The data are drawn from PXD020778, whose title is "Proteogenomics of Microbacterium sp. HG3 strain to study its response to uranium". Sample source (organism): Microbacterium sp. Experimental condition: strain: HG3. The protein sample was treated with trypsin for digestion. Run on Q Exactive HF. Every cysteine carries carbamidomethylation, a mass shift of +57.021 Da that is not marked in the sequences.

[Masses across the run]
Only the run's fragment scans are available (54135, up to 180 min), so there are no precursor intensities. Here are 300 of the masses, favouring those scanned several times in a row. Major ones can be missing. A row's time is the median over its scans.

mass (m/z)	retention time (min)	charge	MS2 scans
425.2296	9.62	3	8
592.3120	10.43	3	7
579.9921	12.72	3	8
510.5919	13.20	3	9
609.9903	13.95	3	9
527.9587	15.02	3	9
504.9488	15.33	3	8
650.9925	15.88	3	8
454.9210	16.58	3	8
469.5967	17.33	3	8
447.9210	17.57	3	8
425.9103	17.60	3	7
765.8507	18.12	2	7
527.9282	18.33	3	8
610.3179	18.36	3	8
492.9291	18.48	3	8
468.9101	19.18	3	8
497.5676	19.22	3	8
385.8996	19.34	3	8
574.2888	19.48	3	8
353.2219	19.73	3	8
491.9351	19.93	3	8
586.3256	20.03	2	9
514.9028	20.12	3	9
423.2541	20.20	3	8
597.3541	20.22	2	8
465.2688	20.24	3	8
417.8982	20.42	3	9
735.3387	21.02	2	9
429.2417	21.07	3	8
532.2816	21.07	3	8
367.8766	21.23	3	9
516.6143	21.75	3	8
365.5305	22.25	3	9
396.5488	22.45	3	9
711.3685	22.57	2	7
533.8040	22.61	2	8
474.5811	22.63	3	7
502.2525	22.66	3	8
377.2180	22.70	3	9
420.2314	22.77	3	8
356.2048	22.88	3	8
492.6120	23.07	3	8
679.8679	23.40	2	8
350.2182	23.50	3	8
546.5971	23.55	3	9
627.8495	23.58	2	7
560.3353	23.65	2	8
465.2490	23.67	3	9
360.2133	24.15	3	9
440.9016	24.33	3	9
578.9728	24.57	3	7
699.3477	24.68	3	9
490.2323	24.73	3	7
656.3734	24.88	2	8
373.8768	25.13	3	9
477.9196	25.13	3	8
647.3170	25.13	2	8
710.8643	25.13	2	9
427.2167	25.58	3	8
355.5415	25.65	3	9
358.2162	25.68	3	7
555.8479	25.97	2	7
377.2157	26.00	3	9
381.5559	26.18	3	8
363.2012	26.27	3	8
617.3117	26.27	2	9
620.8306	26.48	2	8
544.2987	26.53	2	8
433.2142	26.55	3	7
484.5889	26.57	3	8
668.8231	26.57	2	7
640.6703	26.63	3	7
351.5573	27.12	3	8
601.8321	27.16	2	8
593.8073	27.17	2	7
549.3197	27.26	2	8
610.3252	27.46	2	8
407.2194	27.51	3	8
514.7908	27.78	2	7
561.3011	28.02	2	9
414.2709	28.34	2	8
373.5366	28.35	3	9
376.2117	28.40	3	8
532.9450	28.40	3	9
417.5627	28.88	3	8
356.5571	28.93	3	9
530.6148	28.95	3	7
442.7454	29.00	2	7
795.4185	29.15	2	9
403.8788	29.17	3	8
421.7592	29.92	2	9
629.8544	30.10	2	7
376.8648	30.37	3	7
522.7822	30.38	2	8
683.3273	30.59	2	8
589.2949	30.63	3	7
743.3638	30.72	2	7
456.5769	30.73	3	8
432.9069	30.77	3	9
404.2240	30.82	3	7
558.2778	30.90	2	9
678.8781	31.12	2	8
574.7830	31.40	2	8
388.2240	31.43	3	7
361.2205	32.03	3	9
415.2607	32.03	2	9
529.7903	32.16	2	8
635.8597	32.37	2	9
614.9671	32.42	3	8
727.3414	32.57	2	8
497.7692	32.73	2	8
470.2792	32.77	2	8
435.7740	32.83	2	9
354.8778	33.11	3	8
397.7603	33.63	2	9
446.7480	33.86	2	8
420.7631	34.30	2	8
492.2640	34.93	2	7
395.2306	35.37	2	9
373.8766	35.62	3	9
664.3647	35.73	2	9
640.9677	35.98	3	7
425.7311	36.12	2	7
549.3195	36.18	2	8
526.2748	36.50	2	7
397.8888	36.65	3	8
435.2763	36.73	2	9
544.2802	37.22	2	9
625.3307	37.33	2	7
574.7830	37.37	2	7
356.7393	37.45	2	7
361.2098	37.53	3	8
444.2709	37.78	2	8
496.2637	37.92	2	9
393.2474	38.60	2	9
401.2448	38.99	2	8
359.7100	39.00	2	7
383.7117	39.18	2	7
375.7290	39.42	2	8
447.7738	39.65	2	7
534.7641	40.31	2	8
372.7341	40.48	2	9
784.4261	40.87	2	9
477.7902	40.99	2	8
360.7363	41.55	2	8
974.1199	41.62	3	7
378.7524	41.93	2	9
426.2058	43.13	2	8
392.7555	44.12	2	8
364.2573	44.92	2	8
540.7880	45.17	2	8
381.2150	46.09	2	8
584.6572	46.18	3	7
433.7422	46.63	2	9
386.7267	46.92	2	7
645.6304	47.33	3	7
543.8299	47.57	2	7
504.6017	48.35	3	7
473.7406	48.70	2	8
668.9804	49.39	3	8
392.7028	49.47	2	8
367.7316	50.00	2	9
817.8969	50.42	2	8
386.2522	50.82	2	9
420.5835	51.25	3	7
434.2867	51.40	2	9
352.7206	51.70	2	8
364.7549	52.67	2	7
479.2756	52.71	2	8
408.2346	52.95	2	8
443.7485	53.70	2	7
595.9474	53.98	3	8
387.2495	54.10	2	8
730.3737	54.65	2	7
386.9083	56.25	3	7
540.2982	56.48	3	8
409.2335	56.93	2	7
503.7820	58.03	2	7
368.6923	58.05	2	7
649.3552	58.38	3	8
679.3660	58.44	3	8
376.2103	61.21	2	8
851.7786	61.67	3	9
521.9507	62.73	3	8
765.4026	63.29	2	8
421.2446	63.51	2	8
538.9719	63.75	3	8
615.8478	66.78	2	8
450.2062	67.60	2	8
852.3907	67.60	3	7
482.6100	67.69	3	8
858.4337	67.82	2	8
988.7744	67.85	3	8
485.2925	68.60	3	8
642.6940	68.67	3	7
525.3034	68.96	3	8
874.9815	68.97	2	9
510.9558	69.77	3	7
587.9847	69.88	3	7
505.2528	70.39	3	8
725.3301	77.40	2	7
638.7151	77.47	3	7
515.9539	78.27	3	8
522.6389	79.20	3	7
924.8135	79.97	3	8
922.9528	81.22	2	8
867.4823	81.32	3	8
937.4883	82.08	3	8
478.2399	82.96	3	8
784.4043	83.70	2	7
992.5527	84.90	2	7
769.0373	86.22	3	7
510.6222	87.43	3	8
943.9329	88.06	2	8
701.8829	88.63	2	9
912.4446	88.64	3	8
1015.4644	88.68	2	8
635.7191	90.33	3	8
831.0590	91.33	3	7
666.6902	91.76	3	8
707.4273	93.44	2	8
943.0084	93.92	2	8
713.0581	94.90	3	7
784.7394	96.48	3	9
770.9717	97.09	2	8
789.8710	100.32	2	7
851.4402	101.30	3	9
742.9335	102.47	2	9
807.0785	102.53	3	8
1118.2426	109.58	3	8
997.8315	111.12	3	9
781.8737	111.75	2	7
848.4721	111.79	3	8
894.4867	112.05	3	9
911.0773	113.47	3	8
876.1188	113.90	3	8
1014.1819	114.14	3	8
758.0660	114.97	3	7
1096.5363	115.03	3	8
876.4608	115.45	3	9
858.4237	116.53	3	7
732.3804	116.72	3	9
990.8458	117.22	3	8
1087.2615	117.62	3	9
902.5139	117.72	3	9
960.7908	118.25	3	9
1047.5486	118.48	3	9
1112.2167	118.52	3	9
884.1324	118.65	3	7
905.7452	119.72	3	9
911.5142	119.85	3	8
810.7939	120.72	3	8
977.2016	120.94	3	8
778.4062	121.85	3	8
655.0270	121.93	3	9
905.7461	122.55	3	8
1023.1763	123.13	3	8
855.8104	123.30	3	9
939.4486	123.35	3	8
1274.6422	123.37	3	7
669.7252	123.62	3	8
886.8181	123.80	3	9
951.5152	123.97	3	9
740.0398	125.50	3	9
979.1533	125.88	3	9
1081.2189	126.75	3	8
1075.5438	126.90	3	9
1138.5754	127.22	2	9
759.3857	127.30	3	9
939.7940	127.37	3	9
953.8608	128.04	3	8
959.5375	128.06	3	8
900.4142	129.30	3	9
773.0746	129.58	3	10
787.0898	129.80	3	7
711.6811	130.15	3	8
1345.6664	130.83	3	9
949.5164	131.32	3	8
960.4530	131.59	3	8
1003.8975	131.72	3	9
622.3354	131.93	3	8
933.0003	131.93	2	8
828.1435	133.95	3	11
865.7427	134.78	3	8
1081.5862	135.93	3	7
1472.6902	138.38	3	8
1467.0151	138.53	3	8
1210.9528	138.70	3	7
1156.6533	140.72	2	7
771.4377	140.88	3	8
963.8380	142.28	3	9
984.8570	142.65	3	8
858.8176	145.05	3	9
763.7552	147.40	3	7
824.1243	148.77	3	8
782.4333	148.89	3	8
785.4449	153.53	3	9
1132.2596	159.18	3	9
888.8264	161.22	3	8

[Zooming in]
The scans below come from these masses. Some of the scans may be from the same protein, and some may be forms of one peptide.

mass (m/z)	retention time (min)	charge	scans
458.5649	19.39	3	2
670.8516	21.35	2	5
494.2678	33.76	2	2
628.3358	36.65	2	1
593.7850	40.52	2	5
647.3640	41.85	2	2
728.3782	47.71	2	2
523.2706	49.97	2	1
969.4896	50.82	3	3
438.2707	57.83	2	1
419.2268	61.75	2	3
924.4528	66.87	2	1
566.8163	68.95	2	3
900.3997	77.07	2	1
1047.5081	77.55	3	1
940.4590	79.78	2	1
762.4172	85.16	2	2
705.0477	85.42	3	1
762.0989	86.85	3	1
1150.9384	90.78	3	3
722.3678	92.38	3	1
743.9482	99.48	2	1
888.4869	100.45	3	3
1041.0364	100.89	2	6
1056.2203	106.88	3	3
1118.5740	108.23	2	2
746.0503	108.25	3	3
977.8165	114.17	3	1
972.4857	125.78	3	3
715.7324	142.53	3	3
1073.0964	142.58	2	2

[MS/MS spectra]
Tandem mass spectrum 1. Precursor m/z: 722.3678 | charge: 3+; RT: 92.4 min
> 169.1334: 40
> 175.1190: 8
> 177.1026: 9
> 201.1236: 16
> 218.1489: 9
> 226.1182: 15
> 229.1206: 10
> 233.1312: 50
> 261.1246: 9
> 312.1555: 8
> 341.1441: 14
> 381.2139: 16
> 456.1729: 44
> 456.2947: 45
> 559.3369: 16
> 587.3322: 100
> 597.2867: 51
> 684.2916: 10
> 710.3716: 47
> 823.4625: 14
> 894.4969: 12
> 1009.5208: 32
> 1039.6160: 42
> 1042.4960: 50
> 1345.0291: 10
What each peak is:
* 218.1489 = y2
* 381.2139 = y3
* 597.2867 = y5
* 710.3716 = y6
* 823.4625 = y7
* 894.4969 = y8
* 1009.5208 = y9
* 456.2947 = b4
* 587.3322 = b5
* 1042.4960 = b9
* 201.1236 = y2-NH3
* 559.3369 = a5
* 226.1182 = internal-PQ
* 229.1206 = internal-DL
* 341.1441 = internal-PQD
* 456.1729 = internal-PQDD
Call: TRVVMPQDDLDAIISEYAK as its M+1 isotope
Assignment confidence: 99%

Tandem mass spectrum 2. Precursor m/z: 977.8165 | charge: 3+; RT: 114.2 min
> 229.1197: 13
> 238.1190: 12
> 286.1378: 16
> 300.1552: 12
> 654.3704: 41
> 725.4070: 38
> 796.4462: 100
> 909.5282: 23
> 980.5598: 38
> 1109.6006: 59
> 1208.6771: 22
What each peak is:
* 654.3704 = y6
* 725.4070 = y7
* 796.4462 = y8
* 909.5282 = y9
* 980.5598 = y10
* 1109.6006 = y11
* 1208.6771 = y12
* 300.1552 = b3
* 229.1197 = internal-ID
Call: AIDPSASWISAGM[+15.9949]TGDFVEAIAAGATHLR
Assignment confidence: 60%
Alternatives: AVEPSASWISAGM[+15.9949]TGDFVEAIAAGATHLR (25%)

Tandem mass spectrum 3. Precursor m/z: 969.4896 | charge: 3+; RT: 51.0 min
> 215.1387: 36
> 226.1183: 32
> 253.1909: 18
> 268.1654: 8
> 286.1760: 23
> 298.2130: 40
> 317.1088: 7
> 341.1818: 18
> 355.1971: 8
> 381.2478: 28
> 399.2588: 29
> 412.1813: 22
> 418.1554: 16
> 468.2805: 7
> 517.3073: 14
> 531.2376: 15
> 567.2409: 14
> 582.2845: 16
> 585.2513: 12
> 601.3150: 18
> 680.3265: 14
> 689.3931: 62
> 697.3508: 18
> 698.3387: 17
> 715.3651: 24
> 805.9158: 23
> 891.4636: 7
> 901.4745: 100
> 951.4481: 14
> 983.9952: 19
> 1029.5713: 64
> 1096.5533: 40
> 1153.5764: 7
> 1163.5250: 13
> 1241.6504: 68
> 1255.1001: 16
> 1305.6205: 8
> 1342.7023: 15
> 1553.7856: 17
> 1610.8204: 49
What each peak is:
* 517.3073 = y5
* 689.3931 = y7
* 901.4745 = y9
* 1029.5713 = y10
* 1241.6504 = y12
* 1342.7023 = y13
* 1553.7856 = y15
* 1610.8204 = y16
* 805.9158 = y16++
* 983.9952 = y20++
* 1096.5533 = y22++
* 1153.5764 = y23++
* 298.2130 = b3
* 399.2588 = b4
* 601.3150 = b6
* 715.3651 = b7
* 381.2478 = b4-H2O
* 468.2805 = b5-H2O
* 697.3508 = b7-H2O
* 698.3387 = b7-NH3
* 215.1387 = internal-LT
* 226.1183 = internal-PQ
* 268.1654 = internal-IGP
* 286.1760 = internal-ALT
* 317.1088 = internal-SDN
* 341.1818 = internal-PDK
* 412.1813 = internal-PQGE
* 418.1554 = internal-TSDN
Call: LALTSDNPQGEGIGPNTPDKPDTATGLAR
Assignment confidence: 90%

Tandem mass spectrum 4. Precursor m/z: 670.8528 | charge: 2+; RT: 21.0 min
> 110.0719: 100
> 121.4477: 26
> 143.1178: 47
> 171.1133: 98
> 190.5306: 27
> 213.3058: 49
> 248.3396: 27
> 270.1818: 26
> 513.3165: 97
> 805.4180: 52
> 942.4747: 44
What each peak is:
* 513.3165 = y4
* 805.4180 = y6
* 942.4747 = y7
* 171.1133 = b2
* 270.1818 = b3
* 143.1178 = a2
* 110.0719 = H immonium
Call: AVVEHYEPLQR
Assignment confidence: 99%

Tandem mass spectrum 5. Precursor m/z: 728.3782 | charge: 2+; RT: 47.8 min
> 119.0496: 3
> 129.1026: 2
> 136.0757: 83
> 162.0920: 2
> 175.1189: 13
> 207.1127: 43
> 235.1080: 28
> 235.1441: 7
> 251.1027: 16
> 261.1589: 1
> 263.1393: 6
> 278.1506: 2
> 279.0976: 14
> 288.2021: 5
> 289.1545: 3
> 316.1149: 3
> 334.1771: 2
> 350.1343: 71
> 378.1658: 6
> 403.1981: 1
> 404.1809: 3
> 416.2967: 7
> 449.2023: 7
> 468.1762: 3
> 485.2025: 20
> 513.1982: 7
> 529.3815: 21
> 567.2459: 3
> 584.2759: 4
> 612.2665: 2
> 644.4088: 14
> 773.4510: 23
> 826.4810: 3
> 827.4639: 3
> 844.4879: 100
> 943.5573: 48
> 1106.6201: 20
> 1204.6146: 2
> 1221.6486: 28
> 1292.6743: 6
What each peak is:
* 175.1189 = y1
* 288.2021 = y2
* 416.2967 = y3
* 529.3815 = y4
* 644.4088 = y5
* 773.4510 = y6
* 844.4879 = y7
* 943.5573 = y8
* 1106.6201 = y9
* 1221.6486 = y10
* 1292.6743 = y11
* 235.1080 = b2
* 350.1343 = b3
* 513.1982 = b4
* 612.2665 = b5
* 826.4810 = y7-H2O
* 827.4639 = y7-NH3
* 1204.6146 = y10-NH3
* 207.1127 = a2
* 485.2025 = a4
* 235.1441 = internal-YV-CO
* 251.1027 = internal-DY-CO
* 263.1393 = internal-YV
* 279.0976 = internal-DY
* 316.1149 = internal-AED
* 334.1771 = internal-YVA
* 378.1658 = internal-DYV
* 449.2023 = internal-ADYV
* 136.0757 = Y immonium
Call: YADYVAEDIKIR
Assignment confidence: 99%
Source protein: 30S ribosomal protein S3 (rpsC, A0ACD4B4N2, Microbacterium maritypicum)

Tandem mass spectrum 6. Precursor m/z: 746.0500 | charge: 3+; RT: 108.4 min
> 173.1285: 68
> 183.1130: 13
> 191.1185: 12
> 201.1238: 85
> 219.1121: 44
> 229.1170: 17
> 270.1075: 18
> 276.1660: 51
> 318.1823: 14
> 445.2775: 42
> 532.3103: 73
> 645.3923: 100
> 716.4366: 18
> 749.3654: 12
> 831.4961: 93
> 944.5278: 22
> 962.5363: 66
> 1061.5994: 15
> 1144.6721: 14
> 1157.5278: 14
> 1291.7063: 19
What each peak is:
* 445.2775 = y4
* 532.3103 = y5
* 645.3923 = y6
* 831.4961 = y8
* 962.5363 = y9
* 1061.5994 = y10
* 229.1170 = b2
* 944.5278 = y9-H2O
* 1157.5278 = b12-H2O
* 201.1238 = a2
Call: EVGDTTTLADTAVMSVISAQVK
Assignment confidence: 90%
Source protein: a variant or close relative of Acetyl-coenzyme A synthetase (acs, A0AAJ5V8X6, Microbacterium maritypicum)

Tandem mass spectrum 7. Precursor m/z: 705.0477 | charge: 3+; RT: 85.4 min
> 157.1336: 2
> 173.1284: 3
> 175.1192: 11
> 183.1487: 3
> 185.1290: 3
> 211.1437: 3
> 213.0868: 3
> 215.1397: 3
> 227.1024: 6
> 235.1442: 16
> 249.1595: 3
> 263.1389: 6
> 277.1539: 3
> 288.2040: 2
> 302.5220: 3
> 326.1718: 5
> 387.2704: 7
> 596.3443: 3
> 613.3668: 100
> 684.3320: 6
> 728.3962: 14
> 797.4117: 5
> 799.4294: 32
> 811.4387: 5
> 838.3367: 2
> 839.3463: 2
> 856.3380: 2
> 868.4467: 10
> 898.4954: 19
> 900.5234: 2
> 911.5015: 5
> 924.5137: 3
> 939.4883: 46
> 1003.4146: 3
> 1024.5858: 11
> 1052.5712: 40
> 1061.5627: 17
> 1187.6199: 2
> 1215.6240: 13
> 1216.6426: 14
What each peak is:
* 175.1192 = y1
* 288.2040 = y2
* 387.2704 = y3
* 613.3668 = y5
* 728.3962 = y6
* 799.4294 = y7
* 898.4954 = y8
* 1061.5627 = y9
* 684.3320 = b6
* 797.4117 = b7
* 868.4467 = b8
* 939.4883 = b9
* 1052.5712 = b10
* 1215.6240 = b11
* 596.3443 = y5-NH3
* 173.1284 = a2
* 157.1336 = internal-LA-CO
* 185.1290 = internal-LA
* 213.0868 = internal-PD
* 227.1024 = internal-PE
* 235.1442 = internal-YV-CO
* 249.1595 = internal-LY-CO
* 263.1389 = internal-YV
* 277.1539 = internal-LY
* 326.1718 = internal-PDL
Call: SIDRPDLAALYVADPEVLR
Assignment confidence: 99%

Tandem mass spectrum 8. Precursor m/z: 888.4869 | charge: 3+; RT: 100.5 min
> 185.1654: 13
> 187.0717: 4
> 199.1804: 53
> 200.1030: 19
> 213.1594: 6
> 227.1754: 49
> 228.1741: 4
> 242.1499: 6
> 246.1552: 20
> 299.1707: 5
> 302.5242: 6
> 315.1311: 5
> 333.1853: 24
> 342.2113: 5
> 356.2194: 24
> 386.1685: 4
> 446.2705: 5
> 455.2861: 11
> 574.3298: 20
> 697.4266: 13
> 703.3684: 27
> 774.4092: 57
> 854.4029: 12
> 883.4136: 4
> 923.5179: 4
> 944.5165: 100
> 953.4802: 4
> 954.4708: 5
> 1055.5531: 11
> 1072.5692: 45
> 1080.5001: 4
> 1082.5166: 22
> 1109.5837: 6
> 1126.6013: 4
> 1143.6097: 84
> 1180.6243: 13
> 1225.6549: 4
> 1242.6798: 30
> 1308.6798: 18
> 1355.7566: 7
What each peak is:
* 246.1552 = y2
* 333.1853 = y3
* 446.2705 = y4
* 574.3298 = y5
* 703.3684 = y6
* 774.4092 = y7
* 944.5165 = y9
* 1072.5692 = y10
* 1143.6097 = y11
* 1242.6798 = y12
* 1355.7566 = y13
* 227.1754 = b2
* 356.2194 = b3
* 455.2861 = b4
* 697.4266 = b6
* 923.5179 = b8
* 1109.5837 = b10
* 1180.6243 = b11
* 1308.6798 = b12
* 1055.5531 = y10-NH3
* 1225.6549 = y12-NH3
* 199.1804 = a2
* 185.1654 = internal-LV-CO
* 187.0717 = internal-AD
* 200.1030 = internal-AQ
* 213.1594 = internal-LV
* 242.1499 = internal-QL
* 299.1707 = internal-VAQ
* 315.1311 = internal-DAQ
* 342.2113 = internal-VKN
* 386.1685 = internal-ADAQ
Call: ILEVKNPEADAQLVAQGIAEQLSAR
Assignment confidence: 99%
Source protein: 30S ribosomal protein S3 (rpsC, A0ACD4B4N2, Microbacterium maritypicum)

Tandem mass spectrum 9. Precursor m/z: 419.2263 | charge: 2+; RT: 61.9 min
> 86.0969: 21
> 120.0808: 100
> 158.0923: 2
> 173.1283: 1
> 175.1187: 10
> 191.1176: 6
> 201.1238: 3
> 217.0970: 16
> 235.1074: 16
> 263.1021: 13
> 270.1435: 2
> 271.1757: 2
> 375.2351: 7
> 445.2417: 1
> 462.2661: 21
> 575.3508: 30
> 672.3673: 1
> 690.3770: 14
What each peak is:
* 175.1187 = y1
* 375.2351 = y3
* 462.2661 = y4
* 575.3508 = y5
* 690.3770 = y6
* 263.1021 = b2
* 158.0923 = y1-NH3
* 271.1757 = y2-NH3
* 445.2417 = y4-NH3
* 672.3673 = y6-H2O
* 235.1074 = a2
* 173.1283 = internal-LS-CO
* 201.1238 = internal-LS
* 86.0969 = L/I immonium
* 120.0808 = F immonium
Call: FDLSSLR
Assignment confidence: 99%
Source protein: Acetyl-coenzyme A synthetase (acs, A0AAJ5V8X6, Microbacterium maritypicum)

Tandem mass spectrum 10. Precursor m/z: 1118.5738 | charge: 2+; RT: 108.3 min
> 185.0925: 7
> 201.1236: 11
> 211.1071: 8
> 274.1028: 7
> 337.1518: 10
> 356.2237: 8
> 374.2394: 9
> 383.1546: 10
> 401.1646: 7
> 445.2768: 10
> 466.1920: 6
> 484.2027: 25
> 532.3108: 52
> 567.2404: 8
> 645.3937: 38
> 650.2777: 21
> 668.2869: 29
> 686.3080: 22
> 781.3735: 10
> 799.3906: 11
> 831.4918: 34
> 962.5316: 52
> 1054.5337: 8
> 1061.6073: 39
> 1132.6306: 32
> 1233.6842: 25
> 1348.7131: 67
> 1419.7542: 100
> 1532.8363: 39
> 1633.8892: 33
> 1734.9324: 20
The same neutral mass as scan 6, at another charge and at about the same time. Shared peaks include that scan's y4, y5, y6, y8, y9 and y10.
What each peak is:
* 374.2394 = y3
* 445.2768 = y4
* 532.3108 = y5
* 645.3937 = y6
* 831.4918 = y8
* 962.5316 = y9
* 1061.6073 = y10
* 1132.6306 = y11
* 1233.6842 = y12
* 1348.7131 = y13
* 1419.7542 = y14
* 1532.8363 = y15
* 1633.8892 = y16
* 1734.9324 = y17
* 401.1646 = b4
* 211.1071 = b2-H2O
* 383.1546 = b4-H2O
* 484.2027 = b5-H2O
* 686.3080 = b7-H2O
* 799.3906 = b8-H2O
* 201.1236 = a2
* 274.1028 = internal-GDT
Call: EVGDTTTLADTAVMSVISAQVK
Assignment confidence: 99%
Source protein: a variant or close relative of Acetyl-coenzyme A synthetase (acs, A0AAJ5V8X6, Microbacterium maritypicum)

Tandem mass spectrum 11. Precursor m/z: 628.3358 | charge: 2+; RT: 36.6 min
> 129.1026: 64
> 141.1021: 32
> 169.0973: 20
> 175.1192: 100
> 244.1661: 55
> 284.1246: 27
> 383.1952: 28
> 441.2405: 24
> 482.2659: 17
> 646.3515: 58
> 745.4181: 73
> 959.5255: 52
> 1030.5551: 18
What each peak is:
* 175.1192 = y1
* 646.3515 = y6
* 745.4181 = y7
* 959.5255 = y9
* 1030.5551 = y10
* 141.1021 = internal-AP-CO
* 169.0973 = internal-AP
* 284.1246 = internal-PAD
* 383.1952 = internal-PADV
Call: GAPADVVVAETAR
Assignment confidence: 90%
Source protein: PucR family transcriptional regulator (MLI01_06230, A0A4Y4B1X8, Microbacterium maritypicum)

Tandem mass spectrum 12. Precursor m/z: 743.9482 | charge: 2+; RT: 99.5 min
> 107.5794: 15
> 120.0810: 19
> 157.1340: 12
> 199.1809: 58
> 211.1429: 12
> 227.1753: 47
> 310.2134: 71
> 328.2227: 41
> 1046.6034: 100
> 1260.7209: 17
What each peak is:
* 1046.6034 = y10
* 1260.7209 = y12
* 227.1753 = b2
* 328.2227 = b3
* 310.2134 = b3-H2O
* 199.1809 = a2
* 211.1429 = internal-LP
Call: LLTLPEGAVGYLLK
Assignment confidence: 60%
Alternatives: none of these (40%)

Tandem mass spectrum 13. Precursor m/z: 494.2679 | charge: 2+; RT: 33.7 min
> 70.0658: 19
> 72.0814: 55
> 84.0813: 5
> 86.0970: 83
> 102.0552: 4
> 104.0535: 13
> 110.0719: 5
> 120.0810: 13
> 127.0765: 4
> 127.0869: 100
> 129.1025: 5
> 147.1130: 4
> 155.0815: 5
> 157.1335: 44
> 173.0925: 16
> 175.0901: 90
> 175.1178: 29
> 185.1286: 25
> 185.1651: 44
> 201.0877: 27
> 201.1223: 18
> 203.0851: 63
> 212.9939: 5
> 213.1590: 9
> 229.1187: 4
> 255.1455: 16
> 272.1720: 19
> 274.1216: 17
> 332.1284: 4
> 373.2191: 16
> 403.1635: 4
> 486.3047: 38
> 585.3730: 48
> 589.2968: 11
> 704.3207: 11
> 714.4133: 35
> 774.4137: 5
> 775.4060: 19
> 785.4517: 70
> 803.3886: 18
What each peak is:
* 175.1178 = y1
* 272.1720 = y2
* 373.2191 = y3
* 486.3047 = y4
* 585.3730 = y5
* 714.4133 = y6
* 785.4517 = y7
* 203.0851 = b2
* 274.1216 = b3
* 403.1635 = b4
* 255.1455 = y2-NH3
* 175.0901 = a2
* 173.0925 = internal-AE-CO
* 185.1651 = internal-VL-CO
* 201.0877 = internal-AE
* 201.1223 = internal-EV-CO
* 213.1590 = internal-VL
* 229.1187 = internal-EV
* 332.1284 = internal-MAE
* 70.0658 = P immonium
* 72.0814 = V immonium
* 86.0970 = L/I immonium
* 102.0552 = E immonium
* 104.0535 = M immonium
Call: AMAEVLTPR
Assignment confidence: 99%

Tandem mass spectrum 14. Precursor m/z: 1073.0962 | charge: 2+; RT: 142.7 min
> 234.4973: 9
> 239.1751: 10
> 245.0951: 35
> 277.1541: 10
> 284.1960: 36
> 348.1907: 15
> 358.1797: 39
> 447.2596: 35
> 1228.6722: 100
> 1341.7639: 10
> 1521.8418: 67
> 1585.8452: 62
What each peak is:
* 1228.6722 = y12
* 1341.7639 = y13
* 1585.8452 = y15
* 284.1960 = b3
* 447.2596 = b4
* 1521.8418 = y15-CH4SO
* 245.0951 = internal-PM[+15.9949]
* 277.1541 = internal-IY
* 348.1907 = internal-AIY
* 358.1797 = internal-LPM[+15.9949]
Call: VAIYLPM[+15.9949]IPEAIASMLAVAR
Assignment confidence: 65%
Alternatives: VALYLPM[+15.9949]IPEAIASMLAVAR (20%)
Source protein: Acetyl-coenzyme A synthetase (acs, A0AAJ5V8X6, Microbacterium maritypicum)

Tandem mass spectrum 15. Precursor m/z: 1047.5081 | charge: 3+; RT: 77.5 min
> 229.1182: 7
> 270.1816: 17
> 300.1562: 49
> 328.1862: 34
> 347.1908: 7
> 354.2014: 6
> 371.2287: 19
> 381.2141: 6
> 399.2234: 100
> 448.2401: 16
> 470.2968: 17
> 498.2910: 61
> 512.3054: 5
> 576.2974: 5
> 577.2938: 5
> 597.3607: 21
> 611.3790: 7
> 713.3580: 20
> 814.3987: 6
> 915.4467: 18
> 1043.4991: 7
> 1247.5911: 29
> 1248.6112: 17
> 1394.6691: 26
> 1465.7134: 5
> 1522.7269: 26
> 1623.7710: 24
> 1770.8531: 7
What each peak is:
* 347.1908 = y3
* 448.2401 = y4
* 576.2974 = y5
* 713.3580 = y6
* 814.3987 = y7
* 915.4467 = y8
* 1043.4991 = y9
* 1247.5911 = y11
* 1394.6691 = y12
* 1465.7134 = y13
* 1522.7269 = y14
* 1623.7710 = y15
* 1770.8531 = y16
* 328.1862 = b3
* 399.2234 = b4
* 498.2910 = b5
* 597.3607 = b6
* 381.2141 = b4-H2O
* 371.2287 = a4
* 470.2968 = a5
* 229.1182 = internal-VE
* 270.1816 = internal-AVV
* 300.1562 = internal-VEA
Call: VVEAVVLNSGGANCFTGAFGFQTTHQTAEK
Assignment confidence: 99%

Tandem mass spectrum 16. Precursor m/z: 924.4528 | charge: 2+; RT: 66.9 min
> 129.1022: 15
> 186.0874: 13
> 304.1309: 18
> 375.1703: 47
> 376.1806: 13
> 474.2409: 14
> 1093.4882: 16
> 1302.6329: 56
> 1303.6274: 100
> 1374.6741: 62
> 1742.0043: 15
What each peak is:
* 1302.6329 = y12
* 304.1309 = b3
* 375.1703 = b4
* 474.2409 = b5
* 129.1022 = a2
* 1303.6274 = y12 M+1
Call: GVM[+15.9949]AVAPLDEEPASAFAR as its M+1 isotope
Assignment confidence: 60%
Alternatives: none of these (40%)
Source protein: Pyridoxal phosphate homeostasis protein (MLI01_10810, A0A4Y4B3K5, Microbacterium maritypicum), if the peptide is right

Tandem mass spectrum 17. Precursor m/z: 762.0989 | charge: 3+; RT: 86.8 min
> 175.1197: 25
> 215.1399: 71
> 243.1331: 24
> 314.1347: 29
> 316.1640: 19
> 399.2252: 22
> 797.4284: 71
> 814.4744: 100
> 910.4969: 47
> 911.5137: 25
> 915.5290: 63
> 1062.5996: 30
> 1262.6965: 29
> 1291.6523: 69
What each peak is:
* 175.1197 = y1
* 814.4744 = y7
* 915.5290 = y8
* 1062.5996 = y9
* 797.4284 = b7
* 399.2252 = y7-NH3++
* 215.1399 = internal-LT
* 243.1331 = internal-EL
Call: QRELQAAILAQFTPQTVLTR
Assignment confidence: 90%
Source protein: LCP family protein (PWF71_10810, A0AAJ5SK10, Microbacterium maritypicum)

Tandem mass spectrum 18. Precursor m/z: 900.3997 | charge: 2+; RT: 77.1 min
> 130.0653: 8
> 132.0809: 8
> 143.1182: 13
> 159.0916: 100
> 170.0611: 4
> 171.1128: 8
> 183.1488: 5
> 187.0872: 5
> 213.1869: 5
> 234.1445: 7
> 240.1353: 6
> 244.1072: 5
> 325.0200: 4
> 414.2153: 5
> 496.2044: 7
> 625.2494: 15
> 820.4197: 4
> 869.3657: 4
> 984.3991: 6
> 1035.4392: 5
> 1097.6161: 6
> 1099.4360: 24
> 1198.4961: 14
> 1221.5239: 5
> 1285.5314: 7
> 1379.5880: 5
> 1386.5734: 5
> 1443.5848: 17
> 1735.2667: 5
What each peak is:
* 234.1445 = y2
* 496.2044 = y4
* 625.2494 = y5
* 869.3657 = y7
* 984.3991 = y8
* 1099.4360 = y9
* 1198.4961 = y10
* 1285.5314 = y11
* 1386.5734 = y12
* 1443.5848 = y13
* 171.1128 = b2
* 414.2153 = b4
* 1221.5239 = y11-CH4SO
* 143.1182 = a2
* 244.1072 = internal-WG
* 159.0916 = W immonium
Call: VAWGTSVDDMIEM[+15.9949]DSK
Assignment confidence: 99%

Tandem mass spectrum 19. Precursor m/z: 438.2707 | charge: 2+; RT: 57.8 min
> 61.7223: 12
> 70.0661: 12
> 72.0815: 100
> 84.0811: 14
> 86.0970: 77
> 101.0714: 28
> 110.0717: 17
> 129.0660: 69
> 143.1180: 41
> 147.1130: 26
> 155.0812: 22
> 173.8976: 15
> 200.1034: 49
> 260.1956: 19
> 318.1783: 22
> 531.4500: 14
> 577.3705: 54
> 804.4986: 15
What each peak is:
* 147.1130 = y1
* 260.1956 = y2
* 577.3705 = y5
* 804.4986 = y8
* 129.0660 = b2
* 200.1034 = b3
* 101.0714 = a2
* 72.0815 = V immonium
* 84.0811 = K-NH3 immonium
* 86.0970 = L/I immonium
Call: AGAVGFLLK
Assignment confidence: 99%
Source protein: Response regulator transcription factor (NMQ05_00285, A0ACD4B6D5, Microbacterium maritypicum)

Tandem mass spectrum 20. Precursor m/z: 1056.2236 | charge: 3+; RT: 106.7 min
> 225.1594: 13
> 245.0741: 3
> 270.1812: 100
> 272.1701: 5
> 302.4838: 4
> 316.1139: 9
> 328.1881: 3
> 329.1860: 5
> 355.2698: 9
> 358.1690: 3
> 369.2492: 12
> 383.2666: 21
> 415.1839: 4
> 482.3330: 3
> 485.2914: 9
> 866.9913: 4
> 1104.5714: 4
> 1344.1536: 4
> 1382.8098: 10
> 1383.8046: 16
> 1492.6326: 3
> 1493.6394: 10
What each peak is:
* 272.1701 = y2
* 485.2914 = y4
* 1382.8098 = y13
* 270.1812 = b3
* 383.2666 = b4
* 482.3330 = b5
* 355.2698 = a4
* 245.0741 = internal-DE
* 316.1139 = internal-DEA
* 328.1881 = internal-IVD
* 415.1839 = internal-VDEA
* 1383.8046 = y13 M+1
Call: GIVIVDEAYQEFAPHDAVSALTLLEGRPR
Assignment confidence: 60%
Alternatives: none of these (40%)

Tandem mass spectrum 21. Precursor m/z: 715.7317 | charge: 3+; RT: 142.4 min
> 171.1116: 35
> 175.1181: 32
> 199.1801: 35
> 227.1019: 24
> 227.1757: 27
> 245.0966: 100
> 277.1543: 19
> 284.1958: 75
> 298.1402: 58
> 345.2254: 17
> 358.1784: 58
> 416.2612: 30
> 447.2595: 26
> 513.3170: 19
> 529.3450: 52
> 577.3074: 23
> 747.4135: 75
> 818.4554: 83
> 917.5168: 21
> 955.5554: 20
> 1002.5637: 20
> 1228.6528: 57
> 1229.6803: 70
What each peak is:
* 175.1181 = y1
* 345.2254 = y3
* 416.2612 = y4
* 529.3450 = y5
* 747.4135 = y7
* 818.4554 = y8
* 1002.5637 = y10
* 1228.6528 = y12
* 171.1116 = b2
* 284.1958 = b3
* 447.2595 = b4
* 917.5168 = b8
* 227.1019 = internal-PE
* 245.0966 = internal-PM[+15.9949]
* 277.1543 = internal-IY
* 298.1402 = internal-PEA
* 358.1784 = internal-LPM[+15.9949]
Call: VAIYLPM[+15.9949]IPEAIASMLAVAR
Assignment confidence: 75%
Alternatives: VALYLPM[+15.9949]IPEAIASMLAVAR (25%)
Source protein: Acetyl-coenzyme A synthetase (acs, A0AAJ5V8X6, Microbacterium maritypicum)

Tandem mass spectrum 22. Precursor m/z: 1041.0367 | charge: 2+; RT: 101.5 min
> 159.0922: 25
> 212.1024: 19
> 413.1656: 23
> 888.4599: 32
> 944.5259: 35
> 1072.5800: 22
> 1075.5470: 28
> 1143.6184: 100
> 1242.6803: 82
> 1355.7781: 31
Against scan 8, this peptide measures about 582.38 Da lighter. The peaks in common include scan 8's y9, y10, y11, y12 and y13.
What each peak is:
* 944.5259 = y9
* 1072.5800 = y10
* 1143.6184 = y11
* 1242.6803 = y12
* 1355.7781 = y13
* 212.1024 = b2
* 413.1656 = internal-PEAD
Call: NPEADAQLVAQGIAEQLSAR
Assignment confidence: 70%
Alternatives: NPEADAQLVAQGVAEQLTAR (20%)
Source protein: 30S ribosomal protein S3 (rpsC, A0ACD4B4N2, Microbacterium maritypicum), if the peptide is right

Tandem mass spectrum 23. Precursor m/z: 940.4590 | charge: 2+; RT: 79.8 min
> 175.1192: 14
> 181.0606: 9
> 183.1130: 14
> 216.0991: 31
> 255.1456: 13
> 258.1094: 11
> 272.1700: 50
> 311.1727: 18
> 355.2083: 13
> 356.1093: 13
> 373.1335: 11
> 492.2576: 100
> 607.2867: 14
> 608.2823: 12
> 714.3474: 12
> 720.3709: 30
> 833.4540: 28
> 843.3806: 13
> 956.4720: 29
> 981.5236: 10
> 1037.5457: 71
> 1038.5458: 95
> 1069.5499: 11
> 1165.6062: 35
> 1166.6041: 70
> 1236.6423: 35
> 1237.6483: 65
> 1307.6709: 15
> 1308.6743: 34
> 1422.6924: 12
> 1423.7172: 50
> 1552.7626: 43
What each peak is:
* 175.1192 = y1
* 272.1700 = y2
* 492.2576 = y4
* 607.2867 = y5
* 720.3709 = y6
* 833.4540 = y7
* 1037.5457 = y9
* 1165.6062 = y10
* 1236.6423 = y11
* 1307.6709 = y12
* 1422.6924 = y13
* 843.3806 = b8
* 255.1456 = y2-NH3
* 183.1130 = b2-H2O
* 311.1727 = b3-H2O
* 216.0991 = internal-SQ
* 258.1094 = internal-QE
* 373.1335 = internal-QED
Call: LSQEDAAQGFLLDGYPR
Assignment confidence: 99%

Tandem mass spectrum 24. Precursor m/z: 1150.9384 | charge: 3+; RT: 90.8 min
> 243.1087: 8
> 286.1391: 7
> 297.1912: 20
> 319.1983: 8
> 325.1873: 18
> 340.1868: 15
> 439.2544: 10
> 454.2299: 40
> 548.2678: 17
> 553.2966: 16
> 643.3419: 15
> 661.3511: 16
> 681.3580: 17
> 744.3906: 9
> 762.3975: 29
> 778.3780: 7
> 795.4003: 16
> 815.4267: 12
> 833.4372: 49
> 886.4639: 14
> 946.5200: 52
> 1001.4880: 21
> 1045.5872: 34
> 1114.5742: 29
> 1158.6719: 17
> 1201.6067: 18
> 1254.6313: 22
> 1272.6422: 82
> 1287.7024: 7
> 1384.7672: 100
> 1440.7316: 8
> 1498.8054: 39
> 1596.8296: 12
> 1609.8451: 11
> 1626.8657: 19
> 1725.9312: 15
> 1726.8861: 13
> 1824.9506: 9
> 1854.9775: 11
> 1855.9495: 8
What each peak is:
* 319.1983 = y3
* 548.2678 = y5
* 661.3511 = y6
* 762.3975 = y7
* 833.4372 = y8
* 946.5200 = y9
* 1045.5872 = y10
* 1158.6719 = y11
* 1287.7024 = y12
* 1384.7672 = y13
* 1498.8054 = y14
* 1626.8657 = y15
* 1725.9312 = y16
* 1854.9775 = y17
* 643.3419 = b7
* 744.3906 = b8
* 815.4267 = b9
* 886.4639 = b10
* 1001.4880 = b11
* 1114.5742 = b12
* 1201.6067 = b13
* 1272.6422 = b14
* 1440.7316 = b16
* 1596.8296 = b18
* 1824.9506 = b20
* 1609.8451 = y15-NH3
* 1254.6313 = b14-H2O
* 243.1087 = internal-QN
* 286.1391 = internal-GEV
* 325.1873 = internal-PAGV
* 340.1868 = internal-PEL
* 439.2544 = internal-PELV
* 454.2299 = internal-NPEL
* 553.2966 = internal-PAGVEV
Call: KTGAGEVTAADISAPAGVEVQNPELVIATLNDTAK
Assignment confidence: 99%

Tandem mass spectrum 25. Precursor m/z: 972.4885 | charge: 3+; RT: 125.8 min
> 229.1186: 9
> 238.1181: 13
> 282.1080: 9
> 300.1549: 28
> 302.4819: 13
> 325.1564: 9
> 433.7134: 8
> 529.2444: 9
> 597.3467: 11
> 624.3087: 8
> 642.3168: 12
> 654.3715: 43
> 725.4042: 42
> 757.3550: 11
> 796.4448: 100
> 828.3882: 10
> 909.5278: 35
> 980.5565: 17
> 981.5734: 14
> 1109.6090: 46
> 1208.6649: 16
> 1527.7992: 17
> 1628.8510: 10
What each peak is:
* 597.3467 = y5
* 654.3715 = y6
* 725.4042 = y7
* 796.4448 = y8
* 909.5278 = y9
* 980.5565 = y10
* 1109.6090 = y11
* 1208.6649 = y12
* 1527.7992 = y15
* 1628.8510 = y16
* 300.1549 = b3
* 642.3168 = b7
* 828.3882 = b8
* 624.3087 = b7-H2O
* 229.1186 = internal-ID
* 529.2444 = internal-PSASW
Call: AIDPSASWISAGMTGDFVEAIAAGATHLR
Assignment confidence: 60%
Alternatives: AVEPSASWISAGMTGDFVEAIAAGATHLR (25%)

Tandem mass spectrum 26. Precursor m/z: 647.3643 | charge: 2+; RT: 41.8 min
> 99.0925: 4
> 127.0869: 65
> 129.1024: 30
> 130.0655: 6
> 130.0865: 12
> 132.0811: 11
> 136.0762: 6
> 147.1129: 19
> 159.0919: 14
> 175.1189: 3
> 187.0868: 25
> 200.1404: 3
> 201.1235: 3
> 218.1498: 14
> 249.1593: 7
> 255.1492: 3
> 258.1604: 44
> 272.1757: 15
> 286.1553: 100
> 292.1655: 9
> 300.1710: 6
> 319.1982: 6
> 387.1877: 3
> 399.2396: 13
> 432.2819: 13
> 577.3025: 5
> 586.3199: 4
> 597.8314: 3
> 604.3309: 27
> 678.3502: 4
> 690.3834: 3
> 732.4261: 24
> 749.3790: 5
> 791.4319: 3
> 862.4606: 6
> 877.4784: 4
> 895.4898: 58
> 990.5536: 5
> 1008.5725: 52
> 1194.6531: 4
What each peak is:
* 147.1129 = y1
* 218.1498 = y2
* 319.1982 = y3
* 432.2819 = y4
* 604.3309 = y6
* 732.4261 = y7
* 895.4898 = y8
* 1008.5725 = y9
* 1194.6531 = y10
* 597.8314 = y10++
* 286.1553 = b2
* 399.2396 = b3
* 129.1024 = y1-H2O
* 130.0865 = y1-NH3
* 200.1404 = y2-H2O
* 201.1235 = y2-NH3
* 586.3199 = y6-H2O
* 877.4784 = y8-H2O
* 258.1604 = a2
* 272.1757 = internal-WI-CO
* 292.1655 = internal-YK
* 300.1710 = internal-WI
* 387.1877 = internal-GDLT
* 136.0762 = Y immonium
* 159.0919 = W immonium
Call: VWIYKGDLTAK
Assignment confidence: 99%
Source protein: 30S ribosomal protein S3 (rpsC, A0ACD4B4N2, Microbacterium maritypicum)

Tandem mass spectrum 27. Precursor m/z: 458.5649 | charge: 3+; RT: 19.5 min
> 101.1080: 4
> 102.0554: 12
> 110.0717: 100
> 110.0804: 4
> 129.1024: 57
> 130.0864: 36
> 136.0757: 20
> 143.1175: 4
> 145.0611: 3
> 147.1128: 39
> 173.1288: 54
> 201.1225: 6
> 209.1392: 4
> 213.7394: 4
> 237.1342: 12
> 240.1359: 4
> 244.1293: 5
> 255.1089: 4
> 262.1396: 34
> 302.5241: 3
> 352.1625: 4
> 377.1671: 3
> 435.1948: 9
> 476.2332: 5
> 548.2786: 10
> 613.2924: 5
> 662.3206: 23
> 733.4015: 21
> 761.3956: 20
What each peak is:
* 147.1128 = y1
* 262.1396 = y2
* 377.1671 = y3
* 476.2332 = y4
* 613.2924 = y5
* 435.1948 = b3
* 548.2786 = b4
* 662.3206 = b5
* 761.3956 = b6
* 129.1024 = y1-H2O
* 130.0864 = y1-NH3
* 244.1293 = y2-H2O
* 255.1089 = b2-NH3
* 733.4015 = a6
* 209.1392 = internal-VH-CO
* 237.1342 = internal-VH
* 352.1625 = internal-HVD
* 101.1080 = K immonium
* 110.0717 = H immonium
* 136.0757 = Y immonium
Call: DRYLNVHVDDK
Assignment confidence: 99%

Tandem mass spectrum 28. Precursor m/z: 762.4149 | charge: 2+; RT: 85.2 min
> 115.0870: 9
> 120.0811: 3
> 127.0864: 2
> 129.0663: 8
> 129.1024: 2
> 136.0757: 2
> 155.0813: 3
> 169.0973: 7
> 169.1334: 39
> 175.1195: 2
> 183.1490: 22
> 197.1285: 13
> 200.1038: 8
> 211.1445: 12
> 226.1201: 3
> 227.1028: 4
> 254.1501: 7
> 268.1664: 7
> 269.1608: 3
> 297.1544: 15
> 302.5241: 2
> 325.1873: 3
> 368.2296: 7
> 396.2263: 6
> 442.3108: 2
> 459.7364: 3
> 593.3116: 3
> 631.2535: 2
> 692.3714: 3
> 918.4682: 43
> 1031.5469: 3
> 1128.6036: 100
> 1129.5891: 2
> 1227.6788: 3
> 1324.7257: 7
What each peak is:
* 175.1195 = y1
* 593.3116 = y5
* 692.3714 = y6
* 918.4682 = y8
* 459.7364 = y8++
* 1031.5469 = y9
* 1128.6036 = y10
* 1227.6788 = y11
* 1324.7257 = y12
* 129.0663 = b2
* 200.1038 = b3
* 297.1544 = b4
* 396.2263 = b5
* 269.1608 = a4
* 368.2296 = a5
* 169.0973 = internal-AP
* 169.1334 = internal-PV-CO
* 183.1490 = internal-PL-CO
* 197.1285 = internal-PV
* 211.1445 = internal-PL
* 227.1028 = internal-PE
* 268.1664 = internal-APV
* 120.0811 = F immonium
Call: GAAPVPLPEVAEAFR
Assignment confidence: 99%

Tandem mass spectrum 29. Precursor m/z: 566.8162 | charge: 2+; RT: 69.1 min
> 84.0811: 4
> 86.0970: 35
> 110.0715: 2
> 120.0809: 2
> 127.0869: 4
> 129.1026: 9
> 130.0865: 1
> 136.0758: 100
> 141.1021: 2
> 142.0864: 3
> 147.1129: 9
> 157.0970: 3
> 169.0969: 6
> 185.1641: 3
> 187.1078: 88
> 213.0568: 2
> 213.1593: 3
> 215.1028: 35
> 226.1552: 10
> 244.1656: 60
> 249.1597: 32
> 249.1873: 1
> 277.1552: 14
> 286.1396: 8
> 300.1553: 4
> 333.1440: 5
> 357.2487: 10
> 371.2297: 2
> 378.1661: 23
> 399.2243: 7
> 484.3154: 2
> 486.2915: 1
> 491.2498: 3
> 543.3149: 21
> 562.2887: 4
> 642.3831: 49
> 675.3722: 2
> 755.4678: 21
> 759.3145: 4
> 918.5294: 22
What each peak is:
* 147.1129 = y1
* 244.1656 = y2
* 357.2487 = y3
* 486.2915 = y4
* 543.3149 = y5
* 642.3831 = y6
* 755.4678 = y7
* 918.5294 = y8
* 215.1028 = b2
* 378.1661 = b3
* 491.2498 = b4
* 129.1026 = y1-H2O
* 130.0865 = y1-NH3
* 226.1552 = y2-H2O
* 187.1078 = a2
* 157.0970 = internal-VG
* 185.1641 = internal-IV-CO
* 213.1593 = internal-IV
* 249.1597 = internal-YI-CO
* 277.1552 = internal-YI
* 286.1396 = internal-VGE
* 300.1553 = internal-GEL
* 399.2243 = internal-IVGE
* 84.0811 = K-NH3 immonium
* 86.0970 = L/I immonium
* 136.0758 = Y immonium
Call: DVYIVGELPK
Assignment confidence: 99%
Source protein: Acetyl-coenzyme A synthetase (acs, A0AAJ5V8X6, Microbacterium maritypicum)

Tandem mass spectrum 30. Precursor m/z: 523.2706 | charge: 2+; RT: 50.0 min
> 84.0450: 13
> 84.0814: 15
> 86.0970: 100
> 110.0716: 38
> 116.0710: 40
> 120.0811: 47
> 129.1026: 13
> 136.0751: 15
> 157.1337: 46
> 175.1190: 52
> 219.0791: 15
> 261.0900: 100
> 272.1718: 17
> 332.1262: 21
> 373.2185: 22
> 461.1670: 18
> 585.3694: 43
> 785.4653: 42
Against scan 13, the neutral mass is about 58.01 Da heavier. The peaks in common include scan 13's y1, y2, y3 and y5. Moved by the same mass: scan 13's b2 to 261.0900, b3 to 332.1262, b4 to 461.1670.
What each peak is:
* 175.1190 = y1
* 272.1718 = y2
* 373.2185 = y3
* 585.3694 = y5
* 261.0900 = b2
* 332.1262 = b3
* 461.1670 = b4
* 219.0791 = internal-M[+15.9949]A
* 84.0450 = E-H2O immonium
* 86.0970 = L/I immonium
Call: [+42.0106]-AM[+15.9949]AEVLTPR
Assignment confidence: 99%

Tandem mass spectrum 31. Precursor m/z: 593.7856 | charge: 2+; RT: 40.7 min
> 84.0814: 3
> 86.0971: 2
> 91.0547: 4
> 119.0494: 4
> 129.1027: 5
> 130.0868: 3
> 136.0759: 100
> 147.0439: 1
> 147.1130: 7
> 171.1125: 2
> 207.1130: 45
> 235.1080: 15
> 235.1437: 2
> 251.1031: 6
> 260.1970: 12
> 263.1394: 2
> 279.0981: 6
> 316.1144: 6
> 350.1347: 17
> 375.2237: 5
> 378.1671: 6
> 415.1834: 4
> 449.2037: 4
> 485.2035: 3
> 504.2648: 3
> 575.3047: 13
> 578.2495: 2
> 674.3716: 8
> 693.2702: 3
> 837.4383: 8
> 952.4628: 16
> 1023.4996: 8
Compared with scan 5, this peptide measures about 269.19 Da lighter. Shared peaks include scan 5's b2 and b3. Moved by the same mass: scan 5's y3 to 147.1130 (y1 here), y4 to 260.1970 (y2 here), y5 to 375.2237 (y3 here), y6 to 504.2648 (y4 here), y7 to 575.3047 (y5 here).
What each peak is:
* 147.1130 = y1
* 260.1970 = y2
* 375.2237 = y3
* 504.2648 = y4
* 575.3047 = y5
* 674.3716 = y6
* 837.4383 = y7
* 952.4628 = y8
* 1023.4996 = y9
* 235.1080 = b2
* 350.1347 = b3
* 129.1027 = y1-H2O
* 130.0868 = y1-NH3
* 207.1130 = a2
* 171.1125 = internal-VA
* 235.1437 = internal-YV-CO
* 251.1031 = internal-DY-CO
* 263.1394 = internal-YV
* 279.0981 = internal-DY
* 316.1144 = internal-AED
* 378.1671 = internal-DYV
* 415.1834 = internal-VAED
* 449.2037 = internal-ADYV
* 84.0814 = K-NH3 immonium
* 86.0971 = L/I immonium
* 136.0759 = Y immonium
Call: YADYVAEDIK
Assignment confidence: 99%
Source protein: 30S ribosomal protein S3 (rpsC, A0ACD4B4N2, Microbacterium maritypicum)

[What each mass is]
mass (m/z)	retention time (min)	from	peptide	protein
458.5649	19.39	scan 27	DRYLNVHVDDK	-
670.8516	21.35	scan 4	AVVEHYEPLQR	-
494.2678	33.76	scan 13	AMAEVLTPR	-
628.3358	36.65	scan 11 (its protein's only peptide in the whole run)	GAPADVVVAETAR	PucR family transcriptional regulator (A0A4Y4B1X8) (rests on one peptide)
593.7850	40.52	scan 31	YADYVAEDIK	rpsC
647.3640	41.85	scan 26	VWIYKGDLTAK	rpsC
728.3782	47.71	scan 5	YADYVAEDIKIR	rpsC
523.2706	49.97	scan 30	[+42.0106]-AM[+15.9949]AEVLTPR	-
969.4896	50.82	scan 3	LALTSDNPQGEGIGPNTPDKPDTATGLAR	-
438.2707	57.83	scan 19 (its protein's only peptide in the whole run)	AGAVGFLLK	Response regulator transcription factor (A0ACD4B6D5) (rests on one peptide)
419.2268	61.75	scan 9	FDLSSLR	acs
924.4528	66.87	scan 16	GVM[+15.9949]AVAPLDEEPASAFAR as its M+1 isotope (uncertain)	Pyridoxal phosphate homeostasis protein (A0A4Y4B3K5), if the peptide is right
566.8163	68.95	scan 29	DVYIVGELPK	acs
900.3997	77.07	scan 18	VAWGTSVDDMIEM[+15.9949]DSK	-
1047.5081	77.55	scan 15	VVEAVVLNSGGANCFTGAFGFQTTHQTAEK	-
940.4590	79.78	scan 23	LSQEDAAQGFLLDGYPR	-
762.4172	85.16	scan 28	GAAPVPLPEVAEAFR	-
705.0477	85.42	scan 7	SIDRPDLAALYVADPEVLR	-
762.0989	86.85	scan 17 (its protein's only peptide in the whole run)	QRELQAAILAQFTPQTVLTR	LCP family protein (A0AAJ5SK10) (rests on one peptide)
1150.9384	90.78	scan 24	KTGAGEVTAADISAPAGVEVQNPELVIATLNDTAK	-
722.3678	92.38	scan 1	TRVVMPQDDLDAIISEYAK as its M+1 isotope	-
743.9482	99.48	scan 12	LLTLPEGAVGYLLK (uncertain)	-
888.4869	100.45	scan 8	ILEVKNPEADAQLVAQGIAEQLSAR	rpsC
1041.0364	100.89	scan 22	NPEADAQLVAQGIAEQLSAR (uncertain)	rpsC, if the peptide is right
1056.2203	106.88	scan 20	GIVIVDEAYQEFAPHDAVSALTLLEGRPR (uncertain)	-
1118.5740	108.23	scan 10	EVGDTTTLADTAVMSVISAQVK	a variant or close relative of acs
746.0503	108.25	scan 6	EVGDTTTLADTAVMSVISAQVK	a variant or close relative of acs
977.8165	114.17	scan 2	AIDPSASWISAGM[+15.9949]TGDFVEAIAAGATHLR (uncertain)	-
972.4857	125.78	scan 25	AIDPSASWISAGMTGDFVEAIAAGATHLR (uncertain)	-
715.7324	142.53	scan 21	VAIYLPM[+15.9949]IPEAIASMLAVAR (I or L uncertain)	acs
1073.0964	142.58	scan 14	VAIYLPM[+15.9949]IPEAIASMLAVAR (I or L uncertain)	acs

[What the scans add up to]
- Scans 5, 8, 26 and 31: 4 peptides of 30S ribosomal protein S3 (rpsC, A0ACD4B4N2, Microbacterium maritypicum). These scans cover residues 33-44, 107-131 and 204-214 of its 251 residues. Scan 22 may belong here too.
- Scans 6, 9, 10, 14, 21 and 29: 4 peptides of Acetyl-coenzyme A synthetase (acs, A0AAJ5V8X6, Microbacterium maritypicum) or of its close relatives.